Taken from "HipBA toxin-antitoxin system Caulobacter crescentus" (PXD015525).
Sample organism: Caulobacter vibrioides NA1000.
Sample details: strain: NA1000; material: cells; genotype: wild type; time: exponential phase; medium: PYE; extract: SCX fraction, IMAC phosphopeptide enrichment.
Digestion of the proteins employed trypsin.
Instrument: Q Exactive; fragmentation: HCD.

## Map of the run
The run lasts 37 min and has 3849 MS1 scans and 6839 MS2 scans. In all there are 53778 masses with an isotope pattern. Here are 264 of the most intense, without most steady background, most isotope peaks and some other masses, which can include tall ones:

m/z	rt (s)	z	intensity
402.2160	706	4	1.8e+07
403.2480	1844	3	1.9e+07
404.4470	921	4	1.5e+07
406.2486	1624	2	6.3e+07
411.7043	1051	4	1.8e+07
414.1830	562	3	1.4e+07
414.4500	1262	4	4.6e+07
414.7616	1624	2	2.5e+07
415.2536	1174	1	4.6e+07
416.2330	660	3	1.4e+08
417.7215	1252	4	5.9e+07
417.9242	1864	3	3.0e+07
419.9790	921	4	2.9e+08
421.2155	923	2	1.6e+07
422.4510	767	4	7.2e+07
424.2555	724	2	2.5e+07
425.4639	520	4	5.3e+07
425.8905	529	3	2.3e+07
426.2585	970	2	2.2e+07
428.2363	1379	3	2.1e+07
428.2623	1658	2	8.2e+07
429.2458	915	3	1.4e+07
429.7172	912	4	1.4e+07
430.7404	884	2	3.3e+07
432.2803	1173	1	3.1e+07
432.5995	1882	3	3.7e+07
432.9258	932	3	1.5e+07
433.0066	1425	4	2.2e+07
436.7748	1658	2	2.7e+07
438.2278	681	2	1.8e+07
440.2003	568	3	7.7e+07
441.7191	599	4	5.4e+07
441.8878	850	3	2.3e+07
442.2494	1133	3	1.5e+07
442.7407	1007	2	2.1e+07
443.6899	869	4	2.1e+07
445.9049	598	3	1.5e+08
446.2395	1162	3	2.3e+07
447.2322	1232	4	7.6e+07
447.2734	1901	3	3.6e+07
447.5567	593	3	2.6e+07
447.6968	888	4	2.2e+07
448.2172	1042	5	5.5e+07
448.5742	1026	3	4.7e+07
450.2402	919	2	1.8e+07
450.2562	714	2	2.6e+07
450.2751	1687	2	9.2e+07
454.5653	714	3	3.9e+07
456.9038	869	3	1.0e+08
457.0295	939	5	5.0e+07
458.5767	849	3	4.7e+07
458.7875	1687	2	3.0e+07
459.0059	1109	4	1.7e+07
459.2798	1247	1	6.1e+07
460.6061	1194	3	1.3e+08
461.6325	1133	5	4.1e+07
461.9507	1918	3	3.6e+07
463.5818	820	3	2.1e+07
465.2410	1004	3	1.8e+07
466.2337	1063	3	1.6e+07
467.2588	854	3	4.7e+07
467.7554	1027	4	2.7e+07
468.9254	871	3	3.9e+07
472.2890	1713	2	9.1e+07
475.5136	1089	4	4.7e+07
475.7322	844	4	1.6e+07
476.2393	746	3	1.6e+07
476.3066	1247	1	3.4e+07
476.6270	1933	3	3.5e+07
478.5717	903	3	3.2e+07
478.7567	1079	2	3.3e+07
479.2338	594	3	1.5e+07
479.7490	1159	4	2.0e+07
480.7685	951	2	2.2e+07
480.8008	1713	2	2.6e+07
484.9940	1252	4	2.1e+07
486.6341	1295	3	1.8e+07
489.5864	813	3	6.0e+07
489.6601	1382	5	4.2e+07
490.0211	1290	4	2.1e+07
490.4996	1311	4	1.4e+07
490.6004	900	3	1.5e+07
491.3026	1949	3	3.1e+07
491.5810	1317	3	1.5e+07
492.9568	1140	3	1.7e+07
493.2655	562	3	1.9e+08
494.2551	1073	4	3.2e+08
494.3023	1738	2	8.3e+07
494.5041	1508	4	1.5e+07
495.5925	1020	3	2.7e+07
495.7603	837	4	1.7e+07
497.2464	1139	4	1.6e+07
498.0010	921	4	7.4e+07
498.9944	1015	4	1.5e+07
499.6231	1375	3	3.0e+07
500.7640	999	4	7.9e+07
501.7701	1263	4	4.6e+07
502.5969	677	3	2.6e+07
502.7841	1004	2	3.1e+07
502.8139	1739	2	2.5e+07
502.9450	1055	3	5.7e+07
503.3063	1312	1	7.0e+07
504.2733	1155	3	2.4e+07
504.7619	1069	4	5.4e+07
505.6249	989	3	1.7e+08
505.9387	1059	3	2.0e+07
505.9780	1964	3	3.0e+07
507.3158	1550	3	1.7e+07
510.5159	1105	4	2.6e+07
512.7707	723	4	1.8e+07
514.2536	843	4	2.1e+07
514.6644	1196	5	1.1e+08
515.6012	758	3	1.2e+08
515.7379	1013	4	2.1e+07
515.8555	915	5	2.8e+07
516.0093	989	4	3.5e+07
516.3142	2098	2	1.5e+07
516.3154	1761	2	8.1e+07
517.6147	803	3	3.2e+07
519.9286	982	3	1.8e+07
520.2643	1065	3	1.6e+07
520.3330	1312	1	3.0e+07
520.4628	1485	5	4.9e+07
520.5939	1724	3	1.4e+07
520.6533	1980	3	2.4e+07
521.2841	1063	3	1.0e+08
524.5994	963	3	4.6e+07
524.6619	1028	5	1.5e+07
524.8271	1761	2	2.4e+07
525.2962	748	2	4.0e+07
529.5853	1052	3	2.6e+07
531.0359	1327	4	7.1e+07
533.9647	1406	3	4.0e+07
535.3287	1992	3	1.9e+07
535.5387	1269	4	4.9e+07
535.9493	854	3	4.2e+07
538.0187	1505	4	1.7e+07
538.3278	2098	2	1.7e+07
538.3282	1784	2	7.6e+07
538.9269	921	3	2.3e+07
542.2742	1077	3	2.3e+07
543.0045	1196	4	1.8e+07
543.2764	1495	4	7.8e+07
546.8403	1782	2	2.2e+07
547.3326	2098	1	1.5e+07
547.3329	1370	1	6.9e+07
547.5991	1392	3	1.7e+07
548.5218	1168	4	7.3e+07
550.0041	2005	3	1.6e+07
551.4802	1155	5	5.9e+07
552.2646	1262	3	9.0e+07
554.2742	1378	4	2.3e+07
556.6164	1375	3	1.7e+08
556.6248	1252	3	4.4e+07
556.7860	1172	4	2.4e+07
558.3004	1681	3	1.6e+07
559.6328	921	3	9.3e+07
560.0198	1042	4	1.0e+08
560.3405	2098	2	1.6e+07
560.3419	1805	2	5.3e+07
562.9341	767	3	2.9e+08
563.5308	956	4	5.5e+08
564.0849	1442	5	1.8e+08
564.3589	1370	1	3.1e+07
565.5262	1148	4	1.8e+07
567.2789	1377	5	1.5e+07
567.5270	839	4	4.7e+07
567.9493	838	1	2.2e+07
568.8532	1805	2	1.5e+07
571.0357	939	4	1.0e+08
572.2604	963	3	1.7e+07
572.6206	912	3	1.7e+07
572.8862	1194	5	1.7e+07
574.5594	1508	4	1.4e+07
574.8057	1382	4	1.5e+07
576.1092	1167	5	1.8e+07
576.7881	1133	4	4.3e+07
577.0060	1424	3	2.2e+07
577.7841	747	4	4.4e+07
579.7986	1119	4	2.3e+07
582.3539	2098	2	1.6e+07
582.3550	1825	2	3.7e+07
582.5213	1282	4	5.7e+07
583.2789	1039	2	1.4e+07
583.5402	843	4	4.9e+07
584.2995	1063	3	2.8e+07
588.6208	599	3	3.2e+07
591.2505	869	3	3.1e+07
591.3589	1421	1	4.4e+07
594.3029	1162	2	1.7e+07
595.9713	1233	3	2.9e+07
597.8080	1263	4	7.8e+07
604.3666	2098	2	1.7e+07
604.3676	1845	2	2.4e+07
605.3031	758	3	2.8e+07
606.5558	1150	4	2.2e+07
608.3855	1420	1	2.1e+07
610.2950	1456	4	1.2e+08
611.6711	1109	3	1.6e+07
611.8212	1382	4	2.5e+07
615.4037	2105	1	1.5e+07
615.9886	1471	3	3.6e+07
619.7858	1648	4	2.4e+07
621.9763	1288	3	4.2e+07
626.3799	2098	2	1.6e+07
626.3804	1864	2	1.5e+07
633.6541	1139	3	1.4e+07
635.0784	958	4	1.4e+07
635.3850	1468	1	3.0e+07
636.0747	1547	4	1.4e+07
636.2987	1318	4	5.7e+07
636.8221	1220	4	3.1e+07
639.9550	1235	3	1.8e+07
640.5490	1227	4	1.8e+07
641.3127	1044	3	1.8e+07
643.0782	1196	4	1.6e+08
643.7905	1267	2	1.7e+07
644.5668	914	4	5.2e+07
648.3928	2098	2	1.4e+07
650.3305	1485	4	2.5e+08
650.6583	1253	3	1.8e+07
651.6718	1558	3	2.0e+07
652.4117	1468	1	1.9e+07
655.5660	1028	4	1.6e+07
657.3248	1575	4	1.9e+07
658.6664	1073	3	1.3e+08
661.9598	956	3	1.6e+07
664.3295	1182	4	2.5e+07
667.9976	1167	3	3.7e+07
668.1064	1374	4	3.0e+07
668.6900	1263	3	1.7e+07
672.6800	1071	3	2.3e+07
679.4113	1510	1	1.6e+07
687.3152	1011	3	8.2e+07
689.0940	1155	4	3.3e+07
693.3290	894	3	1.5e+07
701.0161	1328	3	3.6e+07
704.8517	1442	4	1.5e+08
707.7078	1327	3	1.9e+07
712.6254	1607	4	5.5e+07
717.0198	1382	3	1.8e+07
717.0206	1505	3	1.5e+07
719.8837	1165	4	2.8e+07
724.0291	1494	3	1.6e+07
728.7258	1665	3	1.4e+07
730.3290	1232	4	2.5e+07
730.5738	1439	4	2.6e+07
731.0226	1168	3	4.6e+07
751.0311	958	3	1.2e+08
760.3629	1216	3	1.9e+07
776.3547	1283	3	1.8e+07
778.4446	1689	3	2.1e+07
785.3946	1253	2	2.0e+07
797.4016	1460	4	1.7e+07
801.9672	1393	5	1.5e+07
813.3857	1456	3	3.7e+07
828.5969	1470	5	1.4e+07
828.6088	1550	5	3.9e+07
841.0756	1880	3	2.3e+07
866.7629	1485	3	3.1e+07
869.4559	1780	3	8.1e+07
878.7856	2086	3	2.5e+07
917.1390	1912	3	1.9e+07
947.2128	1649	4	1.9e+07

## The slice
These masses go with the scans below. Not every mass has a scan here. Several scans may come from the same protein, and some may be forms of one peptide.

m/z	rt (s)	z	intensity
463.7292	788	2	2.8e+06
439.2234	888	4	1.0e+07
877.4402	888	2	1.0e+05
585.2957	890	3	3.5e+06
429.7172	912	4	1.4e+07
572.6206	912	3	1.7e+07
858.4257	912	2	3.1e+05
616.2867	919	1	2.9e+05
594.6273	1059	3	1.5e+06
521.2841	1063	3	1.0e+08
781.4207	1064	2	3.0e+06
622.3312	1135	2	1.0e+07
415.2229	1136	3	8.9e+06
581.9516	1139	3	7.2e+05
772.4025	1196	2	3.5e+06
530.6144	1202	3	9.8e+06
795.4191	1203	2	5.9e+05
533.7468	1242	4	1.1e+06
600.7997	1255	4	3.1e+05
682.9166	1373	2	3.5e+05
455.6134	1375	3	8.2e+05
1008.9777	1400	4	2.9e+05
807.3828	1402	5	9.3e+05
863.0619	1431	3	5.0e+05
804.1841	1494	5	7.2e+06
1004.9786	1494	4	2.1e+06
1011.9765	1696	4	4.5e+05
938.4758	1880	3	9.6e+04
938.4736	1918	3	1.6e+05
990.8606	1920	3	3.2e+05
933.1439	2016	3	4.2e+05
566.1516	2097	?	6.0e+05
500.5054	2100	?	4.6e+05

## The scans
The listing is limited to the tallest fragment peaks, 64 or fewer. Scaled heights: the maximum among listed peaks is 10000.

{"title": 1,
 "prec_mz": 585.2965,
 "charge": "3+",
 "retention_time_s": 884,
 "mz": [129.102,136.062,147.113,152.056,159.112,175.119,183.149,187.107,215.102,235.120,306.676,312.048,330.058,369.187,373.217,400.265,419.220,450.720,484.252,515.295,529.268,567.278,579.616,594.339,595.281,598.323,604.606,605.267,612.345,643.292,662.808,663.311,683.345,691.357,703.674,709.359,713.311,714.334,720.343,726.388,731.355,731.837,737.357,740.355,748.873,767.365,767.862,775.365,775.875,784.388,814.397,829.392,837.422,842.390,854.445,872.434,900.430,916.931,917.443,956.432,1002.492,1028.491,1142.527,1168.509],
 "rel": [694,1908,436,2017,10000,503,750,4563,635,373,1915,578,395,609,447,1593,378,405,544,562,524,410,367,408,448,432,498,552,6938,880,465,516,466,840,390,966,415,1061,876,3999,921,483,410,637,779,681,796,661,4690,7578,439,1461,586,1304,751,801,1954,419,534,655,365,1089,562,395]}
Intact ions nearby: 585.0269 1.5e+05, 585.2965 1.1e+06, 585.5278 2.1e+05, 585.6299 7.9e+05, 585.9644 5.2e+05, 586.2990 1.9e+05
Interpretation: SVADRWNAQNPDRPK
Reliability: 0.99
Peak identities: 129.102 is y1-H2O; 147.113 is y1; 159.112 is a2; 187.107 is b2; 306.676 is y5^2; 369.187 is PDR internal; 400.265 is y3; 450.720 is b8^2; 515.295 is y4; 529.268 is b5; 579.616 is precursor-NH3^3; 594.339 is y5-H2O; 612.345 is y5; 691.357 is y11^2; 709.359 is y6-NH3; 726.388 is y6; 740.355 is y12-NH3^2; 748.873 is y12^2; 775.875 is y13-NH3^2; 784.388 is y13^2; 829.392 is b7; 837.422 is y7-NH3; 854.445 is y7; 872.434 is a8; 900.430 is b8; 1028.491 is b9; 1142.527 is b10

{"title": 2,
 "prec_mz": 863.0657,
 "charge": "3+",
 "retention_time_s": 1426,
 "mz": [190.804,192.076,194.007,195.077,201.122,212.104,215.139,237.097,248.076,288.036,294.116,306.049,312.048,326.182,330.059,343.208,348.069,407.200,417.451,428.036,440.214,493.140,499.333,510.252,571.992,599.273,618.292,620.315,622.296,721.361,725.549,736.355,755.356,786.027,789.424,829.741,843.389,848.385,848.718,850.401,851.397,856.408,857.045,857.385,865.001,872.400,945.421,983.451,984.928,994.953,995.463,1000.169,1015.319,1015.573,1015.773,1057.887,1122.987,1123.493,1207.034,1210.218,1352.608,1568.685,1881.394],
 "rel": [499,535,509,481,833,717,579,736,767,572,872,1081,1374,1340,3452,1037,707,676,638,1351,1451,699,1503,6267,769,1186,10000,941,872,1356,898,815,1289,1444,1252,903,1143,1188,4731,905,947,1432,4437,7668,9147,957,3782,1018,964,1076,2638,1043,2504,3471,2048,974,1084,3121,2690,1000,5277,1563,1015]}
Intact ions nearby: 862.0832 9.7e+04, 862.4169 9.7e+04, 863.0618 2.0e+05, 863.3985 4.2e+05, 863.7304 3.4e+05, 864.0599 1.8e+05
Interpretation: [+27.9949]-WNNRVGFAYTDTDRENYNPAR
Reliability: 0.35
Peak identities: 212.104 is NP internal; 326.182 is y3-NH3; 343.208 is y3; 510.252 is y8^2; 599.273 is b4; 618.292 is y10^2; 620.315 is y5; 755.356 is b6; 843.389 is y14^2; 857.045 is precursor-H2O^3; 857.385 is precursor-NH3^3; 945.421 is y16^2; 994.953 is y17^2; 1122.987 is b18^2; 1207.034 is b20^2; 1352.608 is b11; 1568.685 is b13

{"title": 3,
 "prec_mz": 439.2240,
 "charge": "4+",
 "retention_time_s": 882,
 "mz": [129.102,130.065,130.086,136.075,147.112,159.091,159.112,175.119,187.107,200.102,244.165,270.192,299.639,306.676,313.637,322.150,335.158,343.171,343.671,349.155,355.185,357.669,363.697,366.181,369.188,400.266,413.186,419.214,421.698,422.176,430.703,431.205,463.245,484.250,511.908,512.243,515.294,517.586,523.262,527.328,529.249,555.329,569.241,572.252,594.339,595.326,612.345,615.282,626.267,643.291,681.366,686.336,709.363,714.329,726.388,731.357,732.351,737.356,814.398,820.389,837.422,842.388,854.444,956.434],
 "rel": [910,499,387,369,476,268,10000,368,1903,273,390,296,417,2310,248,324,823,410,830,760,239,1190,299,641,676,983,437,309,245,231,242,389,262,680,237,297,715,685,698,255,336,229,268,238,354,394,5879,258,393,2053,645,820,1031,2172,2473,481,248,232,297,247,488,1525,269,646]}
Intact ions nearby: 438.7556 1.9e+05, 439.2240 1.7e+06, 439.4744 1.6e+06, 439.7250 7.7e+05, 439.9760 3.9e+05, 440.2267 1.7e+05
Same neutral mass as scan 1, at another charge and at about the same time. Recurring here: that scan's b2, y1, y3, y4, y5, y5^2, y6 and y7.
Interpretation: SVADRWNAQNPDRPK
Reliability: 0.99
Peak identities: 129.102 is y1-H2O; 130.086 is y1-NH3; 147.112 is y1; 159.091 is imm. W; 159.112 is a2; 187.107 is b2; 200.102 is AQ internal; 244.165 is y2; 306.676 is y5^2; 343.171 is ADR internal; 355.185 is y6-NH3^2; 363.697 is y6^2; 369.188 is PDR internal; 400.266 is y3; 419.214 is y7-NH3^2; 463.245 is y8^2; 512.243 is b5-NH3; 515.294 is y4; 523.262 is y13^3; 529.249 is ADRW internal; 572.252 is DRWN internal; 594.339 is y5-H2O; 612.345 is y5; 709.363 is y6-NH3; 726.388 is y6; 837.422 is y7-NH3; 854.444 is y7

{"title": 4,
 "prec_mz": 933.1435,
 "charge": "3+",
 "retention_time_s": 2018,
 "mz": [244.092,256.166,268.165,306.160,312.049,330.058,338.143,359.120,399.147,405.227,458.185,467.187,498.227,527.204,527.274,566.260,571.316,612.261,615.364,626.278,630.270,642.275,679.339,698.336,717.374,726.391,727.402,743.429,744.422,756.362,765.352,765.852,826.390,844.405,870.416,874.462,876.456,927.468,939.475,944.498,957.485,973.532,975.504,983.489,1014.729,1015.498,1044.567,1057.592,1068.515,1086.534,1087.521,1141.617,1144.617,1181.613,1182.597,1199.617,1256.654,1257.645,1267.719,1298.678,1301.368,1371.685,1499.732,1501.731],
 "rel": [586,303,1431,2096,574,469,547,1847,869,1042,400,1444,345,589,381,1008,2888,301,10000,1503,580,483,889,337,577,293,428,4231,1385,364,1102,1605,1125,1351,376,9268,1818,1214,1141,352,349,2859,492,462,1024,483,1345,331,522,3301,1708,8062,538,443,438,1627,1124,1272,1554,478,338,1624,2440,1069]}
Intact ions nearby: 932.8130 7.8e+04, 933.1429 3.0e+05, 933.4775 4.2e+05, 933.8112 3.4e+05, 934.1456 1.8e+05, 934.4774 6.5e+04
Interpretation: ALADSGDLTLELVGADDPAVMQPLVMR
Reliability: 0.99
Peak identities: 244.092 is GAD internal; 256.166 is b3; 268.165 is PAV internal; 306.160 is y2; 359.120 is GADD internal; 405.227 is y3; 571.316 is y10^2; 612.261 is b7-H2O; 615.364 is y5; 630.270 is b7; 726.391 is y6-NH3; 743.429 is y6; 826.390 is b9-H2O; 844.405 is b9; 874.462 is y7; 927.468 is precursor-NH3^3; 939.475 is b10-H2O; 957.485 is b10; 973.532 is y8; 1044.567 is y9; 1068.515 is b11-H2O; 1086.534 is b11; 1141.617 is y10; 1181.613 is b12-H2O; 1199.617 is b12; 1256.654 is y11; 1298.678 is b13; 1371.685 is y12; 1499.732 is y14

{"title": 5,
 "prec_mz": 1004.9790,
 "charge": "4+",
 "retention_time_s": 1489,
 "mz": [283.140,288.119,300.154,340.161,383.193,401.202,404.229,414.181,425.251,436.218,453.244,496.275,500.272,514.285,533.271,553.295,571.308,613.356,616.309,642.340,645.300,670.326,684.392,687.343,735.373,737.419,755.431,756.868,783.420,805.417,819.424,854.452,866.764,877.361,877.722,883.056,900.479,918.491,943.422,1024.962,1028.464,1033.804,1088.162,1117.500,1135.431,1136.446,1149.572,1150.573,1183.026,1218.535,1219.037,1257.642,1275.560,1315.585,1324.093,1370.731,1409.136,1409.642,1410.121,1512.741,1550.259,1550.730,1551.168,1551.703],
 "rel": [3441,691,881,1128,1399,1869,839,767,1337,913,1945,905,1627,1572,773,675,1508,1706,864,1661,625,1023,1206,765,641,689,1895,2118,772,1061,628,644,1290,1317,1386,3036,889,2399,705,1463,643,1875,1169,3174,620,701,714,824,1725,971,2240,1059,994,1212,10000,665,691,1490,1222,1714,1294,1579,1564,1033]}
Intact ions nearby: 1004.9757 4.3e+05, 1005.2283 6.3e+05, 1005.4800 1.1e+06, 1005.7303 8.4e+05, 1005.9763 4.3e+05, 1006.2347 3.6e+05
Interpretation: IADTLVAAYPNAGLPNAMGQYDEEPHETGHALHEWAK
Reliability: 0.99
Peak identities: 283.140 is PNA internal; 288.119 is ADT internal; 300.154 is b3; 340.161 is PNAG internal; 383.193 is b4-H2O; 401.202 is b4; 404.229 is y3; 414.181 is PNAM internal; 453.244 is PNAGL internal; 496.275 is b5-H2O; 514.285 is b5; 533.271 is y4; 613.356 is b6; 670.326 is y5; 684.392 is b7; 737.419 is b8-H2O; 755.431 is b8; 756.868 is y13^2; 783.420 is y6; 854.452 is y7; 883.056 is y23^3; 900.479 is b9-H2O; 918.491 is b9; 943.422 is y16^2; 1024.962 is y17^2; 1033.804 is y28^3; 1088.162 is y29^3; 1117.500 is y19^2; 1149.572 is y10; 1150.573 is y10 iso1; 1183.026 is y20^2; 1218.535 is y21^2; 1219.037 is y21^2 iso1; 1257.642 is b13; 1275.560 is y22^2; 1315.585 is y23-NH3^2; 1324.093 is y23^2; 1370.731 is b14; 1409.136 is y25^2; 1409.642 is y25^2 iso1; 1512.741 is y13

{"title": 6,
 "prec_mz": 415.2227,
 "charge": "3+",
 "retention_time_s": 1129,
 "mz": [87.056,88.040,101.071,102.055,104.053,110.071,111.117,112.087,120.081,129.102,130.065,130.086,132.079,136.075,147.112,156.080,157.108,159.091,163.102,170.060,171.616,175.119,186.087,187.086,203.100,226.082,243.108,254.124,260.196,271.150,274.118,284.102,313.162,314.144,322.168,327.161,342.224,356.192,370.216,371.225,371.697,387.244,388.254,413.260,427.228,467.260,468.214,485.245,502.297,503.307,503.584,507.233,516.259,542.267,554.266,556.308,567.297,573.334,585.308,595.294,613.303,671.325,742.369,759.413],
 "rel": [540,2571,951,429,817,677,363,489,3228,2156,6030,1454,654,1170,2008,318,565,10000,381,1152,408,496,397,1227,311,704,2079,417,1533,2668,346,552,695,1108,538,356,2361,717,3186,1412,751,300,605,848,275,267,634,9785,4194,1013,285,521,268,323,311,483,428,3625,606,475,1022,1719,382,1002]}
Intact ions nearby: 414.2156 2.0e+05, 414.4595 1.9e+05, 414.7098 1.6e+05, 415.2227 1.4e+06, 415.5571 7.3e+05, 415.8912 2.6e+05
Interpretation: RNVDWANQLK
Reliability: 0.99
Peak identities: 87.056 is imm. N; 88.040 is imm. D; 101.071 is imm. Q; 112.087 is imm. R-NH3; 129.102 is y1-H2O; 130.086 is y1-NH3; 147.112 is y1; 159.091 is imm. W; 186.087 is AN internal; 243.108 is NQ internal; 254.124 is b2-NH3; 260.196 is y2; 271.150 is b2; 314.144 is ANQ internal; 327.161 is b5-H2O^2; 342.224 is a3; 356.192 is NQL internal; 370.216 is b3; 371.225 is y3-NH3; 371.697 is y6-NH3^2; 388.254 is y3; 427.228 is ANQL internal; 468.214 is b4-NH3; 485.245 is b4; 502.297 is y4; 556.308 is y5-NH3; 573.334 is y5; 671.325 is b5; 759.413 is y6

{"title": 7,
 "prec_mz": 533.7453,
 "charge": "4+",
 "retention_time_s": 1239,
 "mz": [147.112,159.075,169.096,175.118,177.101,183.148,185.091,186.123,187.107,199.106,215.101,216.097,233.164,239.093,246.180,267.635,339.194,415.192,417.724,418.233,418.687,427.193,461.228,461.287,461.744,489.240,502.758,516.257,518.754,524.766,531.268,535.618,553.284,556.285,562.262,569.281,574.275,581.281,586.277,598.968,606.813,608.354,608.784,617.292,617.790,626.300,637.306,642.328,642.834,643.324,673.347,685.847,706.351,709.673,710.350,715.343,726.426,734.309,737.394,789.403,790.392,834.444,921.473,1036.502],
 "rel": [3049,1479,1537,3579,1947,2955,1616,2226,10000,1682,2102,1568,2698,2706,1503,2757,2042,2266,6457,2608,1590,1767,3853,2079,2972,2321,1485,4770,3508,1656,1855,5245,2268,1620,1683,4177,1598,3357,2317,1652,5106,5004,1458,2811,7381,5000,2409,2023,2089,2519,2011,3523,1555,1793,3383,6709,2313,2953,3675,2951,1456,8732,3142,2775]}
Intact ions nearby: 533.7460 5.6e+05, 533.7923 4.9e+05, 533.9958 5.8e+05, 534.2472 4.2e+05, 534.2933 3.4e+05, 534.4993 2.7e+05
Interpretation: GKNDFDGFNTDSPEFGRTK
Reliability: 0.99
Peak identities: 147.112 is y1; 169.096 is b2-NH3; 186.123 is b2; 415.192 is b4; 417.724 is y7^2; 461.287 is y4; 518.754 is y9^2; 562.262 is b5; 569.281 is y10^2; 608.354 is y5; 617.292 is y11-H2O^2; 617.790 is y11-NH3^2; 626.300 is y11^2; 734.309 is b7; 737.394 is y6; 834.444 is y7; 921.473 is y8; 1036.502 is y9

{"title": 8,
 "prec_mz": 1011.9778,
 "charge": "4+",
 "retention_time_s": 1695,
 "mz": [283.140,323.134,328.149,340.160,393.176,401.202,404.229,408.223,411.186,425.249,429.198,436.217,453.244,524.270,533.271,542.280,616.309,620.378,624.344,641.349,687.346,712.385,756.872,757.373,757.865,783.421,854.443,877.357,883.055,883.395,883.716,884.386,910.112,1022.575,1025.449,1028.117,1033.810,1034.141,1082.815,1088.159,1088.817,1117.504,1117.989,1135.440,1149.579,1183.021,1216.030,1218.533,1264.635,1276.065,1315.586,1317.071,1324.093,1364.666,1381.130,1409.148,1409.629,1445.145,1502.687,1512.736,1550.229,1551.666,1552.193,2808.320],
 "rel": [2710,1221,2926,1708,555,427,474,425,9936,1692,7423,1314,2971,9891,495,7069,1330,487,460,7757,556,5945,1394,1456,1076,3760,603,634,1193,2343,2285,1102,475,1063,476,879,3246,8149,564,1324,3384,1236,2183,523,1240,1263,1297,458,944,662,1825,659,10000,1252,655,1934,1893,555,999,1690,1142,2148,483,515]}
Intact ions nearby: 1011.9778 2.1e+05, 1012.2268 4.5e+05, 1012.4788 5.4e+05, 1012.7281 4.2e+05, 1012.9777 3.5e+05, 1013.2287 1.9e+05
Relative to scan 5, the neutral mass is about 28.00 Da heavier. The peaks in common include that scan's y13^2, y19^2, y20^2, y21^2, y23^2, y23^3, y25^2 and y28^3. Shifted by that mass: that scan's b3 to 328.149, b4 to 429.198, b5 to 542.280, b6 to 641.349, b7 to 712.385.
Interpretation: [+27.9949]-IADTLVAAYPNAGLPNAMGQYDEEPHETGHALHEWAK
Reliability: 0.90
Peak identities: 283.140 is PNA internal; 328.149 is b3; 340.160 is PNAG internal; 401.202 is a4; 404.229 is y3; 411.186 is b4-H2O; 429.198 is b4; 453.244 is PNAGL internal; 524.270 is b5-H2O; 533.271 is y4; 542.280 is b5; 641.349 is b6; 712.385 is b7; 756.872 is y13^2; 757.373 is y13^2 iso1; 783.421 is b8; 854.443 is y7; 883.055 is y23^3; 883.395 is y23^3 iso1; 1033.810 is y28^3; 1034.141 is y28^3 iso1; 1088.159 is b31^3; 1117.504 is y19^2; 1149.579 is y10; 1183.021 is y20^2; 1218.533 is y21^2; 1315.586 is y23-NH3^2; 1324.093 is y23^2; 1409.148 is y25^2; 1512.736 is y13

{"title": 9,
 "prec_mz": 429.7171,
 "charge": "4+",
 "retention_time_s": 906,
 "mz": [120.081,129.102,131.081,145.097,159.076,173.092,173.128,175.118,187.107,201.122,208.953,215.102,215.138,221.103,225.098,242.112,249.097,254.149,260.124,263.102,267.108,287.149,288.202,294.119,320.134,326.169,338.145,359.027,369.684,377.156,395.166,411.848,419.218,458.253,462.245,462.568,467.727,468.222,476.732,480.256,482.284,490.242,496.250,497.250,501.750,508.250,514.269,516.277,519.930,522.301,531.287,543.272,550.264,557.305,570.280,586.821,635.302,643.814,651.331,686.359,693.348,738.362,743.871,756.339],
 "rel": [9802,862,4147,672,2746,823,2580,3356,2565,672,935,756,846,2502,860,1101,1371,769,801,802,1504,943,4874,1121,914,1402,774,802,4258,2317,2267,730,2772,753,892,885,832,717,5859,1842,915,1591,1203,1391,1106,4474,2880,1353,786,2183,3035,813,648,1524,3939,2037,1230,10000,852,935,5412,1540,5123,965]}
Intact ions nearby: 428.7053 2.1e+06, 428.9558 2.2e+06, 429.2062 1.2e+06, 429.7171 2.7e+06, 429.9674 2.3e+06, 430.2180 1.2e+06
Interpretation: ASATVFHREADNEIR
Reliability: 0.99
Peak identities: 120.081 is imm. F; 131.081 is a2; 145.097 is AT-CO internal; 159.076 is b2; 173.092 is AT internal; 173.128 is TV-CO internal; 175.118 is y1; 201.122 is TV internal; 242.112 is SAT-H2O internal; 260.124 is SAT internal; 288.202 is y2; 462.568 is y11^3; 496.250 is y12^3; 501.750 is y8^2; 519.930 is y13^3; 531.287 is y4; 570.280 is y9^2; 635.302 is y10-NH3^2; 643.814 is y10^2; 693.348 is y11^2; 743.871 is y12^2

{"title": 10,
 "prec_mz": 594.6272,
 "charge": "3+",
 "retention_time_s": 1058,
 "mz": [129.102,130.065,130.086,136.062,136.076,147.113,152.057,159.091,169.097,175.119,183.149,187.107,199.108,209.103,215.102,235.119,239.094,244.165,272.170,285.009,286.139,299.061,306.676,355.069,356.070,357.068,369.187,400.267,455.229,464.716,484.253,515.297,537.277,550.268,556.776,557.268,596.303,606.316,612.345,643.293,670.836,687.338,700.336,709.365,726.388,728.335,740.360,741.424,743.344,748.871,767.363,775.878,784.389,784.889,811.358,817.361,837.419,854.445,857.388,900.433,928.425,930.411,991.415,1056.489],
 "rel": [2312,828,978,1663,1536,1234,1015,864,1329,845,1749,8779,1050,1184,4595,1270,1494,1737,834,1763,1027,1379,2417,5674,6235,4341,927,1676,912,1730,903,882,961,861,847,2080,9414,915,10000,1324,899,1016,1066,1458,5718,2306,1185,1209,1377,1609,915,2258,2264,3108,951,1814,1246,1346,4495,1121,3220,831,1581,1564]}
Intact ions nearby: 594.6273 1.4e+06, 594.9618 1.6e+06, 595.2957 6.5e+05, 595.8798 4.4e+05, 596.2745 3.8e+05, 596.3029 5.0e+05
Relative to scan 1, the neutral mass is about 27.99 Da heavier. The peaks in common include scan 1's y3, y4, y5, y5^2, y6, y7, y12^2 and y13^2. Moved by the same mass, divided by the ion's charge: scan 1's b2 to 215.102, b5 to 557.268, b7 to 857.388, b8 to 928.425, b8^2 to 464.716.
Interpretation: [+27.9949]-SVADRWNAQNPDRPK
Reliability: 0.80
Peak identities: 129.102 is y1-H2O; 130.086 is y1-NH3; 147.113 is y1; 159.091 is imm. W; 187.107 is a2; 215.102 is b2; 244.165 is y2; 286.139 is b3; 306.676 is y5^2; 369.187 is PDR internal; 400.267 is y3; 464.716 is b8^2; 515.297 is y4; 557.268 is b5; 612.345 is y5; 709.365 is y6-NH3; 726.388 is y6; 740.360 is y12-NH3^2; 743.344 is b6; 748.871 is y12^2; 775.878 is y13-NH3^2; 784.389 is y13^2; 784.889 is y13^2 iso1; 837.419 is y7-NH3; 854.445 is y7; 857.388 is b7; 900.433 is a8; 928.425 is b8; 1056.489 is b9

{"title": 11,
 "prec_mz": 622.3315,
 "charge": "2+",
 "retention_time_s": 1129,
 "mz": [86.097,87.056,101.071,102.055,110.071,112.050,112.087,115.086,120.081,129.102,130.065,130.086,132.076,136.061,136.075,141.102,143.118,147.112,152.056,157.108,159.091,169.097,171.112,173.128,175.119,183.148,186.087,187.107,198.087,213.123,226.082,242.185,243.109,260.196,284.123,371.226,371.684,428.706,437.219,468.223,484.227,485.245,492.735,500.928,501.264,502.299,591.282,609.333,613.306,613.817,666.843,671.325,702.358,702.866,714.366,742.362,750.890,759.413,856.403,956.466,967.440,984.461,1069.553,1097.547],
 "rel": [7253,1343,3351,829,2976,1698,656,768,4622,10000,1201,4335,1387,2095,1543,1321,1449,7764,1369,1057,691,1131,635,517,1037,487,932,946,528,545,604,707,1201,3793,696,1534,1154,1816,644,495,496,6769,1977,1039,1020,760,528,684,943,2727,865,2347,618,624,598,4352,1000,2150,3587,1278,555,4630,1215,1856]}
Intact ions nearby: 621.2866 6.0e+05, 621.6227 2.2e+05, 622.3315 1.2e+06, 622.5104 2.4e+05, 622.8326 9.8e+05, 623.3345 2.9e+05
Same neutral mass as scan 6, at another charge and at about the same time. Recurring here: that scan's b4, b5, y1, y2, y4 and y6.
Interpretation: RNVDWANQLK
Reliability: 0.99
Peak identities: 86.097 is imm. L/I; 87.056 is imm. N; 101.071 is imm. Q; 112.087 is imm. R-NH3; 129.102 is y1-H2O; 130.086 is y1-NH3; 147.112 is y1; 159.091 is imm. W; 186.087 is AN internal; 242.185 is y2-H2O; 243.109 is NQ internal; 260.196 is y2; 371.226 is y3-NH3; 371.684 is b6^2; 428.706 is b7^2; 468.223 is b4-NH3; 485.245 is b4; 492.735 is b8^2; 502.299 is y4; 613.817 is precursor-NH3^2; 671.325 is b5; 714.366 is a6; 742.362 is b6; 759.413 is y6; 856.403 is b7; 956.466 is a8; 967.440 is b8-NH3; 984.461 is b8; 1069.553 is a9; 1097.547 is b9

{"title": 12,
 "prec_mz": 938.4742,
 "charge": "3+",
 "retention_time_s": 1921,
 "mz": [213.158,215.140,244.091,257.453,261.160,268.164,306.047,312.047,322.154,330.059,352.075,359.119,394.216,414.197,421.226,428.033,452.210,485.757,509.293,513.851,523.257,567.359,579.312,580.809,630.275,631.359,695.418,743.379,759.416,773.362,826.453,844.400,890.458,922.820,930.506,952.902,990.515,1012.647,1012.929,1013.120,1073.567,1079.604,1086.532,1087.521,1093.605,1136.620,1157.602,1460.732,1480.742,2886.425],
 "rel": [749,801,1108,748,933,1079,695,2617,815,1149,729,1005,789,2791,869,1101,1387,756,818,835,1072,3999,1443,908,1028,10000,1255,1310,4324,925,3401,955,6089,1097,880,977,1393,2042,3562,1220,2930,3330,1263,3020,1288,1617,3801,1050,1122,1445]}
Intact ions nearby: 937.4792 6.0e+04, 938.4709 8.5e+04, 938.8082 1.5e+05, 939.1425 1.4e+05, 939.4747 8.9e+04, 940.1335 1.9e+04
Against scan 4, the neutral mass is about 15.99 Da heavier. The peaks in common include that scan's b7, b9 and b11. Moved by the same mass: scan 4's y2 to 322.154, y3 to 421.226, y5 to 631.359, y6 to 759.416, y7 to 890.458.
Interpretation: ALADSGDLTLELVGADDPAVMQPLVM[+15.9949]R
Reliability: 0.90
Peak identities: 244.091 is GAD internal; 268.164 is PAV internal; 322.154 is y2; 359.119 is GADD internal; 421.226 is y3; 567.359 is y5-CH4SO; 579.312 is y10^2; 630.275 is b7; 631.359 is y5; 695.418 is y6-CH4SO; 759.416 is y6; 844.400 is b9; 890.458 is y7; 1086.532 is b11

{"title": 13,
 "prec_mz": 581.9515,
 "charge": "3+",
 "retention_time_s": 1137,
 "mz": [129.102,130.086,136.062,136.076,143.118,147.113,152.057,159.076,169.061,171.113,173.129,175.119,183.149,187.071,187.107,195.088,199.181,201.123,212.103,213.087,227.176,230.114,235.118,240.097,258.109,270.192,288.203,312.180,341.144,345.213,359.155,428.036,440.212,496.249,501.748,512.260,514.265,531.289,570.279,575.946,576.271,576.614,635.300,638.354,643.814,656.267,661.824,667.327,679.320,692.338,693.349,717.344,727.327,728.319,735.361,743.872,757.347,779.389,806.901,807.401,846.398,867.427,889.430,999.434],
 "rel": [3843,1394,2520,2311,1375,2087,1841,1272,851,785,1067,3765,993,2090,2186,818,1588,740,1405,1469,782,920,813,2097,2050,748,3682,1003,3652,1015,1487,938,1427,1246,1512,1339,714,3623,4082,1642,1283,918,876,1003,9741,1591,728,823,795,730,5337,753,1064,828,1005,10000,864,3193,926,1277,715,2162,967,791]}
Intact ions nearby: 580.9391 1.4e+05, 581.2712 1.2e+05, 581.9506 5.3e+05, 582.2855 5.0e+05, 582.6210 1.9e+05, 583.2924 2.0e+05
Compared with scan 9, the neutral mass is about 27.99 Da heavier. Shared peaks include that scan's y2, y4, y8^2, y9^2, y10^2, y11^2, y12^2 and y12^3. Moved by the same mass: scan 9's b2 to 187.071.
Interpretation: [+27.9949]-ASATVFHREADNEIR
Reliability: 0.90
Peak identities: 159.076 is a2; 169.061 is b2-H2O; 173.129 is TV-CO internal; 175.119 is y1; 187.071 is b2; 201.123 is TV internal; 230.114 is a3; 240.097 is b3-H2O; 258.109 is b3; 270.192 is y2-H2O; 288.203 is y2; 341.144 is b4-H2O; 359.155 is b4; 440.212 is b5-H2O; 496.249 is y12^3; 501.748 is y8^2; 514.265 is y4-NH3; 531.289 is y4; 570.279 is y9^2; 575.946 is precursor-H2O^3; 576.271 is precursor-NH3^3; 635.300 is y10-NH3^2; 643.814 is y10^2; 693.349 is y11^2; 717.344 is y6; 735.361 is y12-NH3^2; 743.872 is y12^2; 779.389 is y13^2; 846.398 is y7

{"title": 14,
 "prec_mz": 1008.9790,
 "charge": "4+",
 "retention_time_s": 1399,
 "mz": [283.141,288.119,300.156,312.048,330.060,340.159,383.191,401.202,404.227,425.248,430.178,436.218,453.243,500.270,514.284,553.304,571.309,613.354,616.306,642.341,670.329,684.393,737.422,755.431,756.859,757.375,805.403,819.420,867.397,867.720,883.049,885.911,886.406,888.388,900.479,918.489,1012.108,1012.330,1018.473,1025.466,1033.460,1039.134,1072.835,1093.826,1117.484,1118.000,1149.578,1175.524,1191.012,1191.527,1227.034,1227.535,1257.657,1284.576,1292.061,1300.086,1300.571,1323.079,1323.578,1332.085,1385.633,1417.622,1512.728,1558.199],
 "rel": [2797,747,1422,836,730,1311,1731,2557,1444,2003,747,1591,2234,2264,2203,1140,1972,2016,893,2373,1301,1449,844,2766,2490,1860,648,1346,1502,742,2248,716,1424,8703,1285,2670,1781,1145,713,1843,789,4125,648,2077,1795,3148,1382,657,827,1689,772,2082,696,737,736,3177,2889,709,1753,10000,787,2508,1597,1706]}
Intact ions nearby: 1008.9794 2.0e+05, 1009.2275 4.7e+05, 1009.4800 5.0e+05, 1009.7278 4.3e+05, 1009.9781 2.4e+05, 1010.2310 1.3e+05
Compared with scan 5, this peptide measures about 16.00 Da heavier. The peaks in common include scan 5's b9, b13, y3, y5, y10, y13, y13^2 and y19^2. Shifted by that mass, divided by the ion's charge: that scan's y20^2 to 1191.012, y23^2 to 1332.085, y23^3 to 888.388, y28^3 to 1039.134.
Interpretation: IADTLVAAYPNAGLPNAM[+15.9949]GQYDEEPHETGHALHEWAK
Reliability: 0.90
Peak identities: 283.141 is PNA internal; 288.119 is ADT internal; 300.156 is b3; 340.159 is PNAG internal; 383.191 is b4-H2O; 401.202 is b4; 404.227 is y3; 430.178 is PNAM[+15.9949] internal; 453.243 is PNAGL internal; 514.284 is b5; 613.354 is b6; 670.329 is y5; 684.393 is b7; 737.422 is b8-H2O; 755.431 is b8; 756.859 is y13^2; 885.911 is y15^2; 886.406 is y15^2 iso1; 888.388 is y23^3; 900.479 is b9-H2O; 918.489 is b9; 1039.134 is y28^3; 1117.484 is y19^2; 1149.578 is y10; 1191.012 is y20^2; 1257.657 is b13; 1300.086 is y23-CH4SO^2; 1323.079 is y23-H2O^2; 1323.578 is y23-NH3^2; 1332.085 is y23^2; 1512.728 is y13; 1558.199 is y28^2

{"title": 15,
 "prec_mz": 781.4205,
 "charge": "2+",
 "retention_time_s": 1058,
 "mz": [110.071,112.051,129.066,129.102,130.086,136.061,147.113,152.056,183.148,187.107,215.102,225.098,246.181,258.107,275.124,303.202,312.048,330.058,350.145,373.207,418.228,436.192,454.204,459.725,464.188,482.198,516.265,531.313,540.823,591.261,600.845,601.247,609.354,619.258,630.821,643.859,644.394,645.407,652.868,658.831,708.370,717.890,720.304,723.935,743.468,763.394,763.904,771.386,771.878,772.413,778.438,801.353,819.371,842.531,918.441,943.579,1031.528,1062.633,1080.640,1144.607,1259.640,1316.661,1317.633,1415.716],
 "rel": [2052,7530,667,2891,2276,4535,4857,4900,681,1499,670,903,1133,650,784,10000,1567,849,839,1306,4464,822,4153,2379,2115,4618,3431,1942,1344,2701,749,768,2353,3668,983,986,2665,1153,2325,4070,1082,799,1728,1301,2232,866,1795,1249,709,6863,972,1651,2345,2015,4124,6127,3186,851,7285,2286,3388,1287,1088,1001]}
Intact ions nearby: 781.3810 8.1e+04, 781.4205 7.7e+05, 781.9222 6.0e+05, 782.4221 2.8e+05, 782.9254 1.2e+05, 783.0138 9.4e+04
Interpretation: GAESHHTVVLIDGVK
Reliability: 0.99
Peak identities: 110.071 is imm. H; 129.066 is b2; 129.102 is y1-H2O; 130.086 is y1-NH3; 147.113 is y1; 225.098 is SH internal; 246.181 is y2; 258.107 is b3; 275.124 is HH internal; 303.202 is y3; 418.228 is y4; 454.204 is a5; 459.725 is b9^2; 464.188 is b5-H2O; 482.198 is b5; 516.265 is b10^2; 531.313 is y5; 540.823 is y10^2; 591.261 is a6; 600.845 is y11-NH3^2; 601.247 is b6-H2O; 609.354 is y11^2; 619.258 is b6; 643.859 is y12-H2O^2; 644.394 is y6; 652.868 is y12^2; 658.831 is b13^2; 708.370 is b14^2; 720.304 is b7; 743.468 is y7; 772.413 is precursor-H2O^2; 801.353 is b8-H2O; 819.371 is b8; 842.531 is y8; 918.441 is b9; 943.579 is y9; 1031.528 is b10; 1062.633 is y10-H2O; 1080.640 is y10; 1144.607 is b11; 1259.640 is b12; 1316.661 is b13; 1415.716 is b14

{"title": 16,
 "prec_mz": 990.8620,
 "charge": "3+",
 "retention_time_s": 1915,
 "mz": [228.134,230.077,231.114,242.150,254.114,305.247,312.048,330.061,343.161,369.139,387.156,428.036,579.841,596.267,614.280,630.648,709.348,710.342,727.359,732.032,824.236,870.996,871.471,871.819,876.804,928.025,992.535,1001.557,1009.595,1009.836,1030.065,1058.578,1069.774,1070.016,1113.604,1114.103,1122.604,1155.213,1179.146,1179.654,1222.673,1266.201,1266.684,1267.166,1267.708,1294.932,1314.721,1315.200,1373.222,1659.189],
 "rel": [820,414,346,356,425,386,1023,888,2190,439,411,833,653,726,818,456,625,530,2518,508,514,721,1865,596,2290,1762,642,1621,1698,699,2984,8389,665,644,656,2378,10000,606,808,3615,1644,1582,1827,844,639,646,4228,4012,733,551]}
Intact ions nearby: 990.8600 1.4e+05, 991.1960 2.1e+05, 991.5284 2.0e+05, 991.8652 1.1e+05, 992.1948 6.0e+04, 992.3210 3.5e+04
Interpretation: LNDPSSIQGGFNSGNLLVGDISRIEVLR
Reliability: 0.90
Peak identities: 228.134 is b2; 230.077 is ND internal; 242.150 is IQ internal; 343.161 is b3; 596.267 is b6-H2O; 614.280 is b6; 709.348 is b7-H2O; 710.342 is b7-NH3; 727.359 is b7; 870.996 is y16^2; 876.804 is y25^3; 928.025 is y17^2; 992.535 is y18-H2O^2; 1001.557 is y18^2; 1030.065 is y19^2; 1058.578 is y20^2; 1113.604 is y21-H2O^2; 1114.103 is y21-NH3^2; 1122.604 is y21^2; 1179.146 is y22^2; 1222.673 is y23^2; 1266.201 is y24^2; 1314.721 is y25^2

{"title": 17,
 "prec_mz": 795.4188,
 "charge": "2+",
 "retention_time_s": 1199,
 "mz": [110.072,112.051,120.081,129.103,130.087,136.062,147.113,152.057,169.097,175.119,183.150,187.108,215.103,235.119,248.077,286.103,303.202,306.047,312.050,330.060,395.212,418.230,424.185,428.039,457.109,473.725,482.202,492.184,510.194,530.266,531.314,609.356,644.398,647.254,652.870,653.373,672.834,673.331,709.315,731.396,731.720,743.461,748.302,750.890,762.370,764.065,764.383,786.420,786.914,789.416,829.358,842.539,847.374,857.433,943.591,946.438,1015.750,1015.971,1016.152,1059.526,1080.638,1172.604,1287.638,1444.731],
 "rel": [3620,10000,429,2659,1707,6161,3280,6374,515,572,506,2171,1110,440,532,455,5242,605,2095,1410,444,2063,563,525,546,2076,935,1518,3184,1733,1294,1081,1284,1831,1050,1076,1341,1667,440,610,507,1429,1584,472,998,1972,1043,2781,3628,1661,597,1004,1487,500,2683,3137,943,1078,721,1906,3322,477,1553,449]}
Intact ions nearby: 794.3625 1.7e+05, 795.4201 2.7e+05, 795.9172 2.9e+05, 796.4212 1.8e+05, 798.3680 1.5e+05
Against scan 15, this peptide measures about 28.00 Da heavier. The peaks in common include scan 15's y5, y6, y7, y8, y9, y10, y11^2 and y12^2. Shifted by that mass: scan 15's b3 to 286.103, b5 to 510.194, b6 to 647.254, b7 to 748.302, b8 to 847.374.
Interpretation: [+27.9949]-GAESHHTVVLIDGVK
Reliability: 0.50
Peak identities: 110.072 is imm. H; 129.103 is y1-H2O; 130.087 is y1-NH3; 147.113 is y1; 286.103 is b3; 303.202 is y3; 418.230 is y4; 424.185 is b8^2; 473.725 is b9^2; 482.202 is a5; 492.184 is b5-H2O; 510.194 is b5; 530.266 is b10^2; 531.314 is y5; 609.356 is y11^2; 644.398 is y6; 647.254 is b6; 652.870 is y12^2; 653.373 is y12^2 iso1; 672.834 is b13^2; 673.331 is b13^2 iso1; 743.461 is y7; 748.302 is b7; 786.420 is precursor-H2O^2; 786.914 is precursor-NH3^2; 829.358 is b8-H2O; 842.539 is y8; 847.374 is b8; 943.591 is y9; 946.438 is b9; 1059.526 is b10; 1080.638 is y10; 1172.604 is b11; 1287.638 is b12

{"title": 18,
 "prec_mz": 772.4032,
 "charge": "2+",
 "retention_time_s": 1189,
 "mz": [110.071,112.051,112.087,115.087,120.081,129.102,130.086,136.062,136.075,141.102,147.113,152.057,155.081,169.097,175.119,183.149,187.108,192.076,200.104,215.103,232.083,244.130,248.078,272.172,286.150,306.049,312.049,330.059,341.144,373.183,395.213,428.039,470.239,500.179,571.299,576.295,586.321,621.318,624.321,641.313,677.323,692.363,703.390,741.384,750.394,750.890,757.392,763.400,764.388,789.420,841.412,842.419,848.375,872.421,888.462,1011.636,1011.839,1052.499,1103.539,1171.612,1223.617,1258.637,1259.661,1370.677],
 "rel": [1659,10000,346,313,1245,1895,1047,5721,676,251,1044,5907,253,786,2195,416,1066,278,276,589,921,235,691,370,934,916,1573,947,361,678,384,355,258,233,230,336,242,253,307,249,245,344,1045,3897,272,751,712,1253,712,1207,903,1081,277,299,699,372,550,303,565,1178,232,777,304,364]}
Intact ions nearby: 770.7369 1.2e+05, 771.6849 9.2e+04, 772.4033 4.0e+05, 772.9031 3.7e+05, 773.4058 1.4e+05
Interpretation: [+27.9949]-TRSPSVANPNVAFR
Reliability: 0.70
Next best: T[+27.9949]RSPSVANPNVAFR [0.10]
Peak identities for the first candidate: 112.087 is imm. R-NH3; 120.081 is imm. F; 175.119 is y1; 286.150 is b2; 373.183 is b3; 470.239 is b4; 576.295 is b11^2; 586.321 is y11^2; 621.318 is y12-NH3^2; 703.390 is y6; 763.400 is precursor-H2O^2; 841.412 is b8; 888.462 is y8; 1052.499 is b10; 1171.612 is y11; 1258.637 is y12

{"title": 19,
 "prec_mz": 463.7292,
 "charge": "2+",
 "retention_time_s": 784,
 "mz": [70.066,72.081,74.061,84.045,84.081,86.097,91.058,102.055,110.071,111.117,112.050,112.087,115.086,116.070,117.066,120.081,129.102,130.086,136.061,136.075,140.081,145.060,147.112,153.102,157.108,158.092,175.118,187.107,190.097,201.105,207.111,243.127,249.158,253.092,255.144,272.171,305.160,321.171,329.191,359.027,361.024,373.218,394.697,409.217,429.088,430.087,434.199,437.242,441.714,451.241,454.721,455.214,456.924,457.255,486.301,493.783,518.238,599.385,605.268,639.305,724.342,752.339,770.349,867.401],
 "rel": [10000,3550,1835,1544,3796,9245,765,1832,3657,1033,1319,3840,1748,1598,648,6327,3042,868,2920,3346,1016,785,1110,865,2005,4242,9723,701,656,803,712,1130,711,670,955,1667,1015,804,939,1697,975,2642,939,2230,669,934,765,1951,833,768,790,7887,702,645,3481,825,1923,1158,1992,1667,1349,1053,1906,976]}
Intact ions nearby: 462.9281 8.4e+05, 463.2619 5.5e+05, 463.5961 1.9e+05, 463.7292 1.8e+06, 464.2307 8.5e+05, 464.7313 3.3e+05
Interpretation: RMTESFR
Reliability: 0.99
Peak identities: 74.061 is imm. T; 84.045 is imm. E-H2O; 102.055 is imm. E; 112.087 is imm. R-NH3; 120.081 is imm. F; 157.108 is y1-H2O; 158.092 is y1-NH3; 175.118 is y1; 305.160 is y2-NH3; 409.217 is y3; 454.721 is precursor-H2O^2; 455.214 is precursor-NH3^2; 518.238 is b4; 605.268 is b5; 639.305 is y5; 724.342 is a6; 752.339 is b6; 770.349 is y6

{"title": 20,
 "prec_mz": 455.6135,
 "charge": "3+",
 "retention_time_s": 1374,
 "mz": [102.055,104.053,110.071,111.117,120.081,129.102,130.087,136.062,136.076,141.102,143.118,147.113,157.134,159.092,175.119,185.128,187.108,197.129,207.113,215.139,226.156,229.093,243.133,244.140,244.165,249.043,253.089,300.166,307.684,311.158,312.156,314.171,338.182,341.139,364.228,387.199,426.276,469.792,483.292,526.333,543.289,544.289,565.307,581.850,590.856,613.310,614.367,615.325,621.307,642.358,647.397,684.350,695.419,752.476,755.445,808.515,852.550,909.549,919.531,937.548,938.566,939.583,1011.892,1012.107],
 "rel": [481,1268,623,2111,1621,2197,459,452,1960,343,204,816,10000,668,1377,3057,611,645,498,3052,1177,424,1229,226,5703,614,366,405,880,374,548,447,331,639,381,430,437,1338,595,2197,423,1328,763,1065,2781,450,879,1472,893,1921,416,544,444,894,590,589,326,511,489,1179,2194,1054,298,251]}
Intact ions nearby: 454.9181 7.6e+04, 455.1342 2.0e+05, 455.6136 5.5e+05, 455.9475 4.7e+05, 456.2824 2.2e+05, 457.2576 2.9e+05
Interpretation: ALELSVLRPAAPK
Reliability: 0.99
Peak identities: 102.055 is imm. E; 129.102 is y1-H2O; 130.087 is y1-NH3; 147.113 is y1; 157.134 is a2; 185.128 is b2; 187.108 is SV internal; 215.139 is LE-CO internal; 226.156 is y2-H2O; 243.133 is LE internal; 244.165 is y2; 314.171 is b3; 426.276 is y8^2; 469.792 is y9^2; 483.292 is y5; 526.333 is y10^2; 581.850 is y11-H2O^2; 590.856 is y11^2; 647.397 is y12^2; 752.476 is y7

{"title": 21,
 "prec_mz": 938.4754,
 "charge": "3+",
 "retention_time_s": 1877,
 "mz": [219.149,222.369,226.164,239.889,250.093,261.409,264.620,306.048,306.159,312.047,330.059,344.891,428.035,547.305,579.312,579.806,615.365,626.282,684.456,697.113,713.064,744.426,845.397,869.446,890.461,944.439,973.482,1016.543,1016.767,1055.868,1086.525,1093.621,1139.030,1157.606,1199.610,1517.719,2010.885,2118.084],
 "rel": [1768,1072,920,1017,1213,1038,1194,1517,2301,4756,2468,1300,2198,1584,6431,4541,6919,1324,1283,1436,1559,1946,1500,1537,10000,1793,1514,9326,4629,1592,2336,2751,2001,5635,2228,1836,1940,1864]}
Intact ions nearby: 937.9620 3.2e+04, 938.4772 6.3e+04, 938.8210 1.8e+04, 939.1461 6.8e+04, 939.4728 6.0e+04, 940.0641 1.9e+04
Same precursor as scan 12. A modification may sit on another residue here, which would move the fragments between the two sites. Recurring here: that scan's b11, y7 and y10^2.
Interpretation: ALADSGDLTLELVGADDPAVM[+15.9949]QPLVMR
Reliability: 0.60
Peak identities: 306.159 is y2; 579.312 is y10^2; 615.365 is y5; 890.461 is y7; 1086.525 is b11; 1093.621 is y10-CH4SO; 1157.606 is y10; 1199.610 is b12

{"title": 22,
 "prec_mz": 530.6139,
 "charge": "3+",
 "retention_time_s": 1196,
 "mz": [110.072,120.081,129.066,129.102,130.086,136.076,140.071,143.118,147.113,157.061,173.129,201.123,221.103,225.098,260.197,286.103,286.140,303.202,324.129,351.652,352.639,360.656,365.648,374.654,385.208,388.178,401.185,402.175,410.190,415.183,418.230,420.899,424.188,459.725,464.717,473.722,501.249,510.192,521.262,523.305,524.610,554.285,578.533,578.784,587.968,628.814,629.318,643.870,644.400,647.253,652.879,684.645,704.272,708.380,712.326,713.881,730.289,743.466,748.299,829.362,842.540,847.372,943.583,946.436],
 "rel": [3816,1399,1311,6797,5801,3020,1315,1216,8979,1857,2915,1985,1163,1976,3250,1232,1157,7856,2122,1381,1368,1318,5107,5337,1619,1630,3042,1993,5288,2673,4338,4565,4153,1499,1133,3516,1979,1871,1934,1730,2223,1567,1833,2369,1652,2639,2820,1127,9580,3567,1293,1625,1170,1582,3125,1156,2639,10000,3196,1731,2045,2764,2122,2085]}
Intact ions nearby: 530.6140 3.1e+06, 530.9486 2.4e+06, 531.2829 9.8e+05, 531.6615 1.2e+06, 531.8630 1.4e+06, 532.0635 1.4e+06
Compared with scan 15, this peptide measures about 27.99 Da heavier. Recurring here: scan 15's y1, y3, y4, y6, y7, y8 and y9. Shifted by that mass: that scan's b2 to 157.061, b3 to 286.103, b5 to 510.192, b6 to 647.253, b7 to 748.299.
Interpretation: [+27.9949]-GAESHHTVVLIDGVK
Reliability: 0.90
Peak identities: 110.072 is imm. H; 129.066 is a2; 129.102 is y1-H2O; 130.086 is y1-NH3; 147.113 is y1; 157.061 is b2; 173.129 is TV-CO internal; 201.123 is TV internal; 225.098 is SH internal; 286.103 is b3; 286.140 is IDG internal; 303.202 is y3; 324.129 is b6^2; 365.648 is b7-H2O^2; 374.654 is b7^2; 385.208 is IDGV internal; 415.183 is b8-H2O^2; 418.230 is y4; 424.188 is b8^2; 464.717 is b9-H2O^2; 473.722 is b9^2; 510.192 is b5; 521.262 is b10-H2O^2; 524.610 is precursor-H2O^3; 643.870 is y12-H2O^2; 644.400 is y6; 647.253 is b6; 708.380 is y13-H2O^2; 730.289 is b7-H2O; 743.466 is y7; 748.299 is b7; 829.362 is b8-H2O; 842.540 is y8; 847.372 is b8; 943.583 is y9; 946.436 is b9

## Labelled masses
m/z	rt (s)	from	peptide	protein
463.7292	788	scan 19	RMTESFR	Acetyltransferase component of pyruvate dehydrogenase complex (A0A0H3C893)
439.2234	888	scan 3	SVADRWNAQNPDRPK	Methionine synthase (A0A0H3CBH9)
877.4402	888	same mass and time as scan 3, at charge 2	SVADRWNAQNPDRPK	Methionine synthase (A0A0H3CBH9)
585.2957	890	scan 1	SVADRWNAQNPDRPK	Methionine synthase (A0A0H3CBH9)
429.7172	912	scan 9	ASATVFHREADNEIR	Vitamin B12 receptor (A0A0H3C7I0)
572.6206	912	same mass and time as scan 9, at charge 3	ASATVFHREADNEIR	Vitamin B12 receptor (A0A0H3C7I0)
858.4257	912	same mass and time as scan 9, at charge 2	ASATVFHREADNEIR	Vitamin B12 receptor (A0A0H3C7I0)
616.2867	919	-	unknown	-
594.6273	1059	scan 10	[+27.9949]-SVADRWNAQNPDRPK (uncertain)	Methionine synthase (A0A0H3CBH9), if the peptide is right
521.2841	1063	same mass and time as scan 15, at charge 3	GAESHHTVVLIDGVK	Vitamin B12 receptor (A0A0H3C7I0)
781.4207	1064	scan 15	GAESHHTVVLIDGVK	Vitamin B12 receptor (A0A0H3C7I0)
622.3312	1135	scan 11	RNVDWANQLK	TraB superfamily protein (A0A0H3CA42)
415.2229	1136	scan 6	RNVDWANQLK	TraB superfamily protein (A0A0H3CA42)
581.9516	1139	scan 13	[+27.9949]-ASATVFHREADNEIR	Vitamin B12 receptor (A0A0H3C7I0)
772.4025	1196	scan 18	[+27.9949]-TRSPSVANPNVAFR (uncertain)	Vitamin B12 receptor (A0A0H3C7I0), if the peptide is right
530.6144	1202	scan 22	[+27.9949]-GAESHHTVVLIDGVK	Vitamin B12 receptor (A0A0H3C7I0)
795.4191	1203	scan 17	[+27.9949]-GAESHHTVVLIDGVK (uncertain)	Vitamin B12 receptor (A0A0H3C7I0), if the peptide is right
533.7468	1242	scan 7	GKNDFDGFNTDSPEFGRTK	Vitamin B12 receptor (A0A0H3C7I0)
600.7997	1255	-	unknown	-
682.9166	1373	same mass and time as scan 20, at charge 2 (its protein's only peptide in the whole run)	ALELSVLRPAAPK	Alpha/beta hydrolase family protein (A0A0H3C6S1) (rests on one peptide)
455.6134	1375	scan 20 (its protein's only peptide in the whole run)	ALELSVLRPAAPK	Alpha/beta hydrolase family protein (A0A0H3C6S1) (rests on one peptide)
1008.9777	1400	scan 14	IADTLVAAYPNAGLPNAM[+15.9949]GQYDEEPHETGHALHEWAK	Methionine synthase (A0A0H3CBH9)
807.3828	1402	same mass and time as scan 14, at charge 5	IADTLVAAYPNAGLPNAM[+15.9949]GQYDEEPHETGHALHEWAK	Methionine synthase (A0A0H3CBH9)
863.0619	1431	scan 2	[+27.9949]-WNNRVGFAYTDTDRENYNPAR (only a guess)	Vitamin B12 receptor (A0A0H3C7I0), if the peptide is right
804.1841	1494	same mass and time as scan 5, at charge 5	IADTLVAAYPNAGLPNAMGQYDEEPHETGHALHEWAK	Methionine synthase (A0A0H3CBH9)
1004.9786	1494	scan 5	IADTLVAAYPNAGLPNAMGQYDEEPHETGHALHEWAK	Methionine synthase (A0A0H3CBH9)
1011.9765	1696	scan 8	[+27.9949]-IADTLVAAYPNAGLPNAMGQYDEEPHETGHALHEWAK	Methionine synthase (A0A0H3CBH9)
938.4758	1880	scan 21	ALADSGDLTLELVGADDPAVM[+15.9949]QPLVMR (uncertain)	TraB superfamily protein (A0A0H3CA42), if the peptide is right
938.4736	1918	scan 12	ALADSGDLTLELVGADDPAVMQPLVM[+15.9949]R	TraB superfamily protein (A0A0H3CA42)
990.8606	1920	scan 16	LNDPSSIQGGFNSGNLLVGDISRIEVLR	Vitamin B12 receptor (A0A0H3C7I0)
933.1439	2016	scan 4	ALADSGDLTLELVGADDPAVMQPLVMR	TraB superfamily protein (A0A0H3CA42)
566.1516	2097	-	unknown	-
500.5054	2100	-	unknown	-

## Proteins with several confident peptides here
- Scans 1, 3, 5, 8 and 14: 2 peptides of Methionine synthase (CCNA_02222, A0A0H3CBH9). These scans cover residues 120-134 and 271-307 of its 358 residues. Scan 10 may belong here too.
- Scans 4, 6, 11 and 12: 2 peptides of TraB superfamily protein (CCNA_02312, A0A0H3CA42). These scans cover residues 67-93 and 248-257 of its 296 residues. Scan 21 may belong here too.
- Scans 7, 9, 13, 15, 16 and 22: 4 peptides of Vitamin B12 receptor (CCNA_01826, A0A0H3C7I0). These scans cover residues 106-148, 256-274 and 471-485 of its 650 residues. Scans 2, 17 and 18 may belong here too.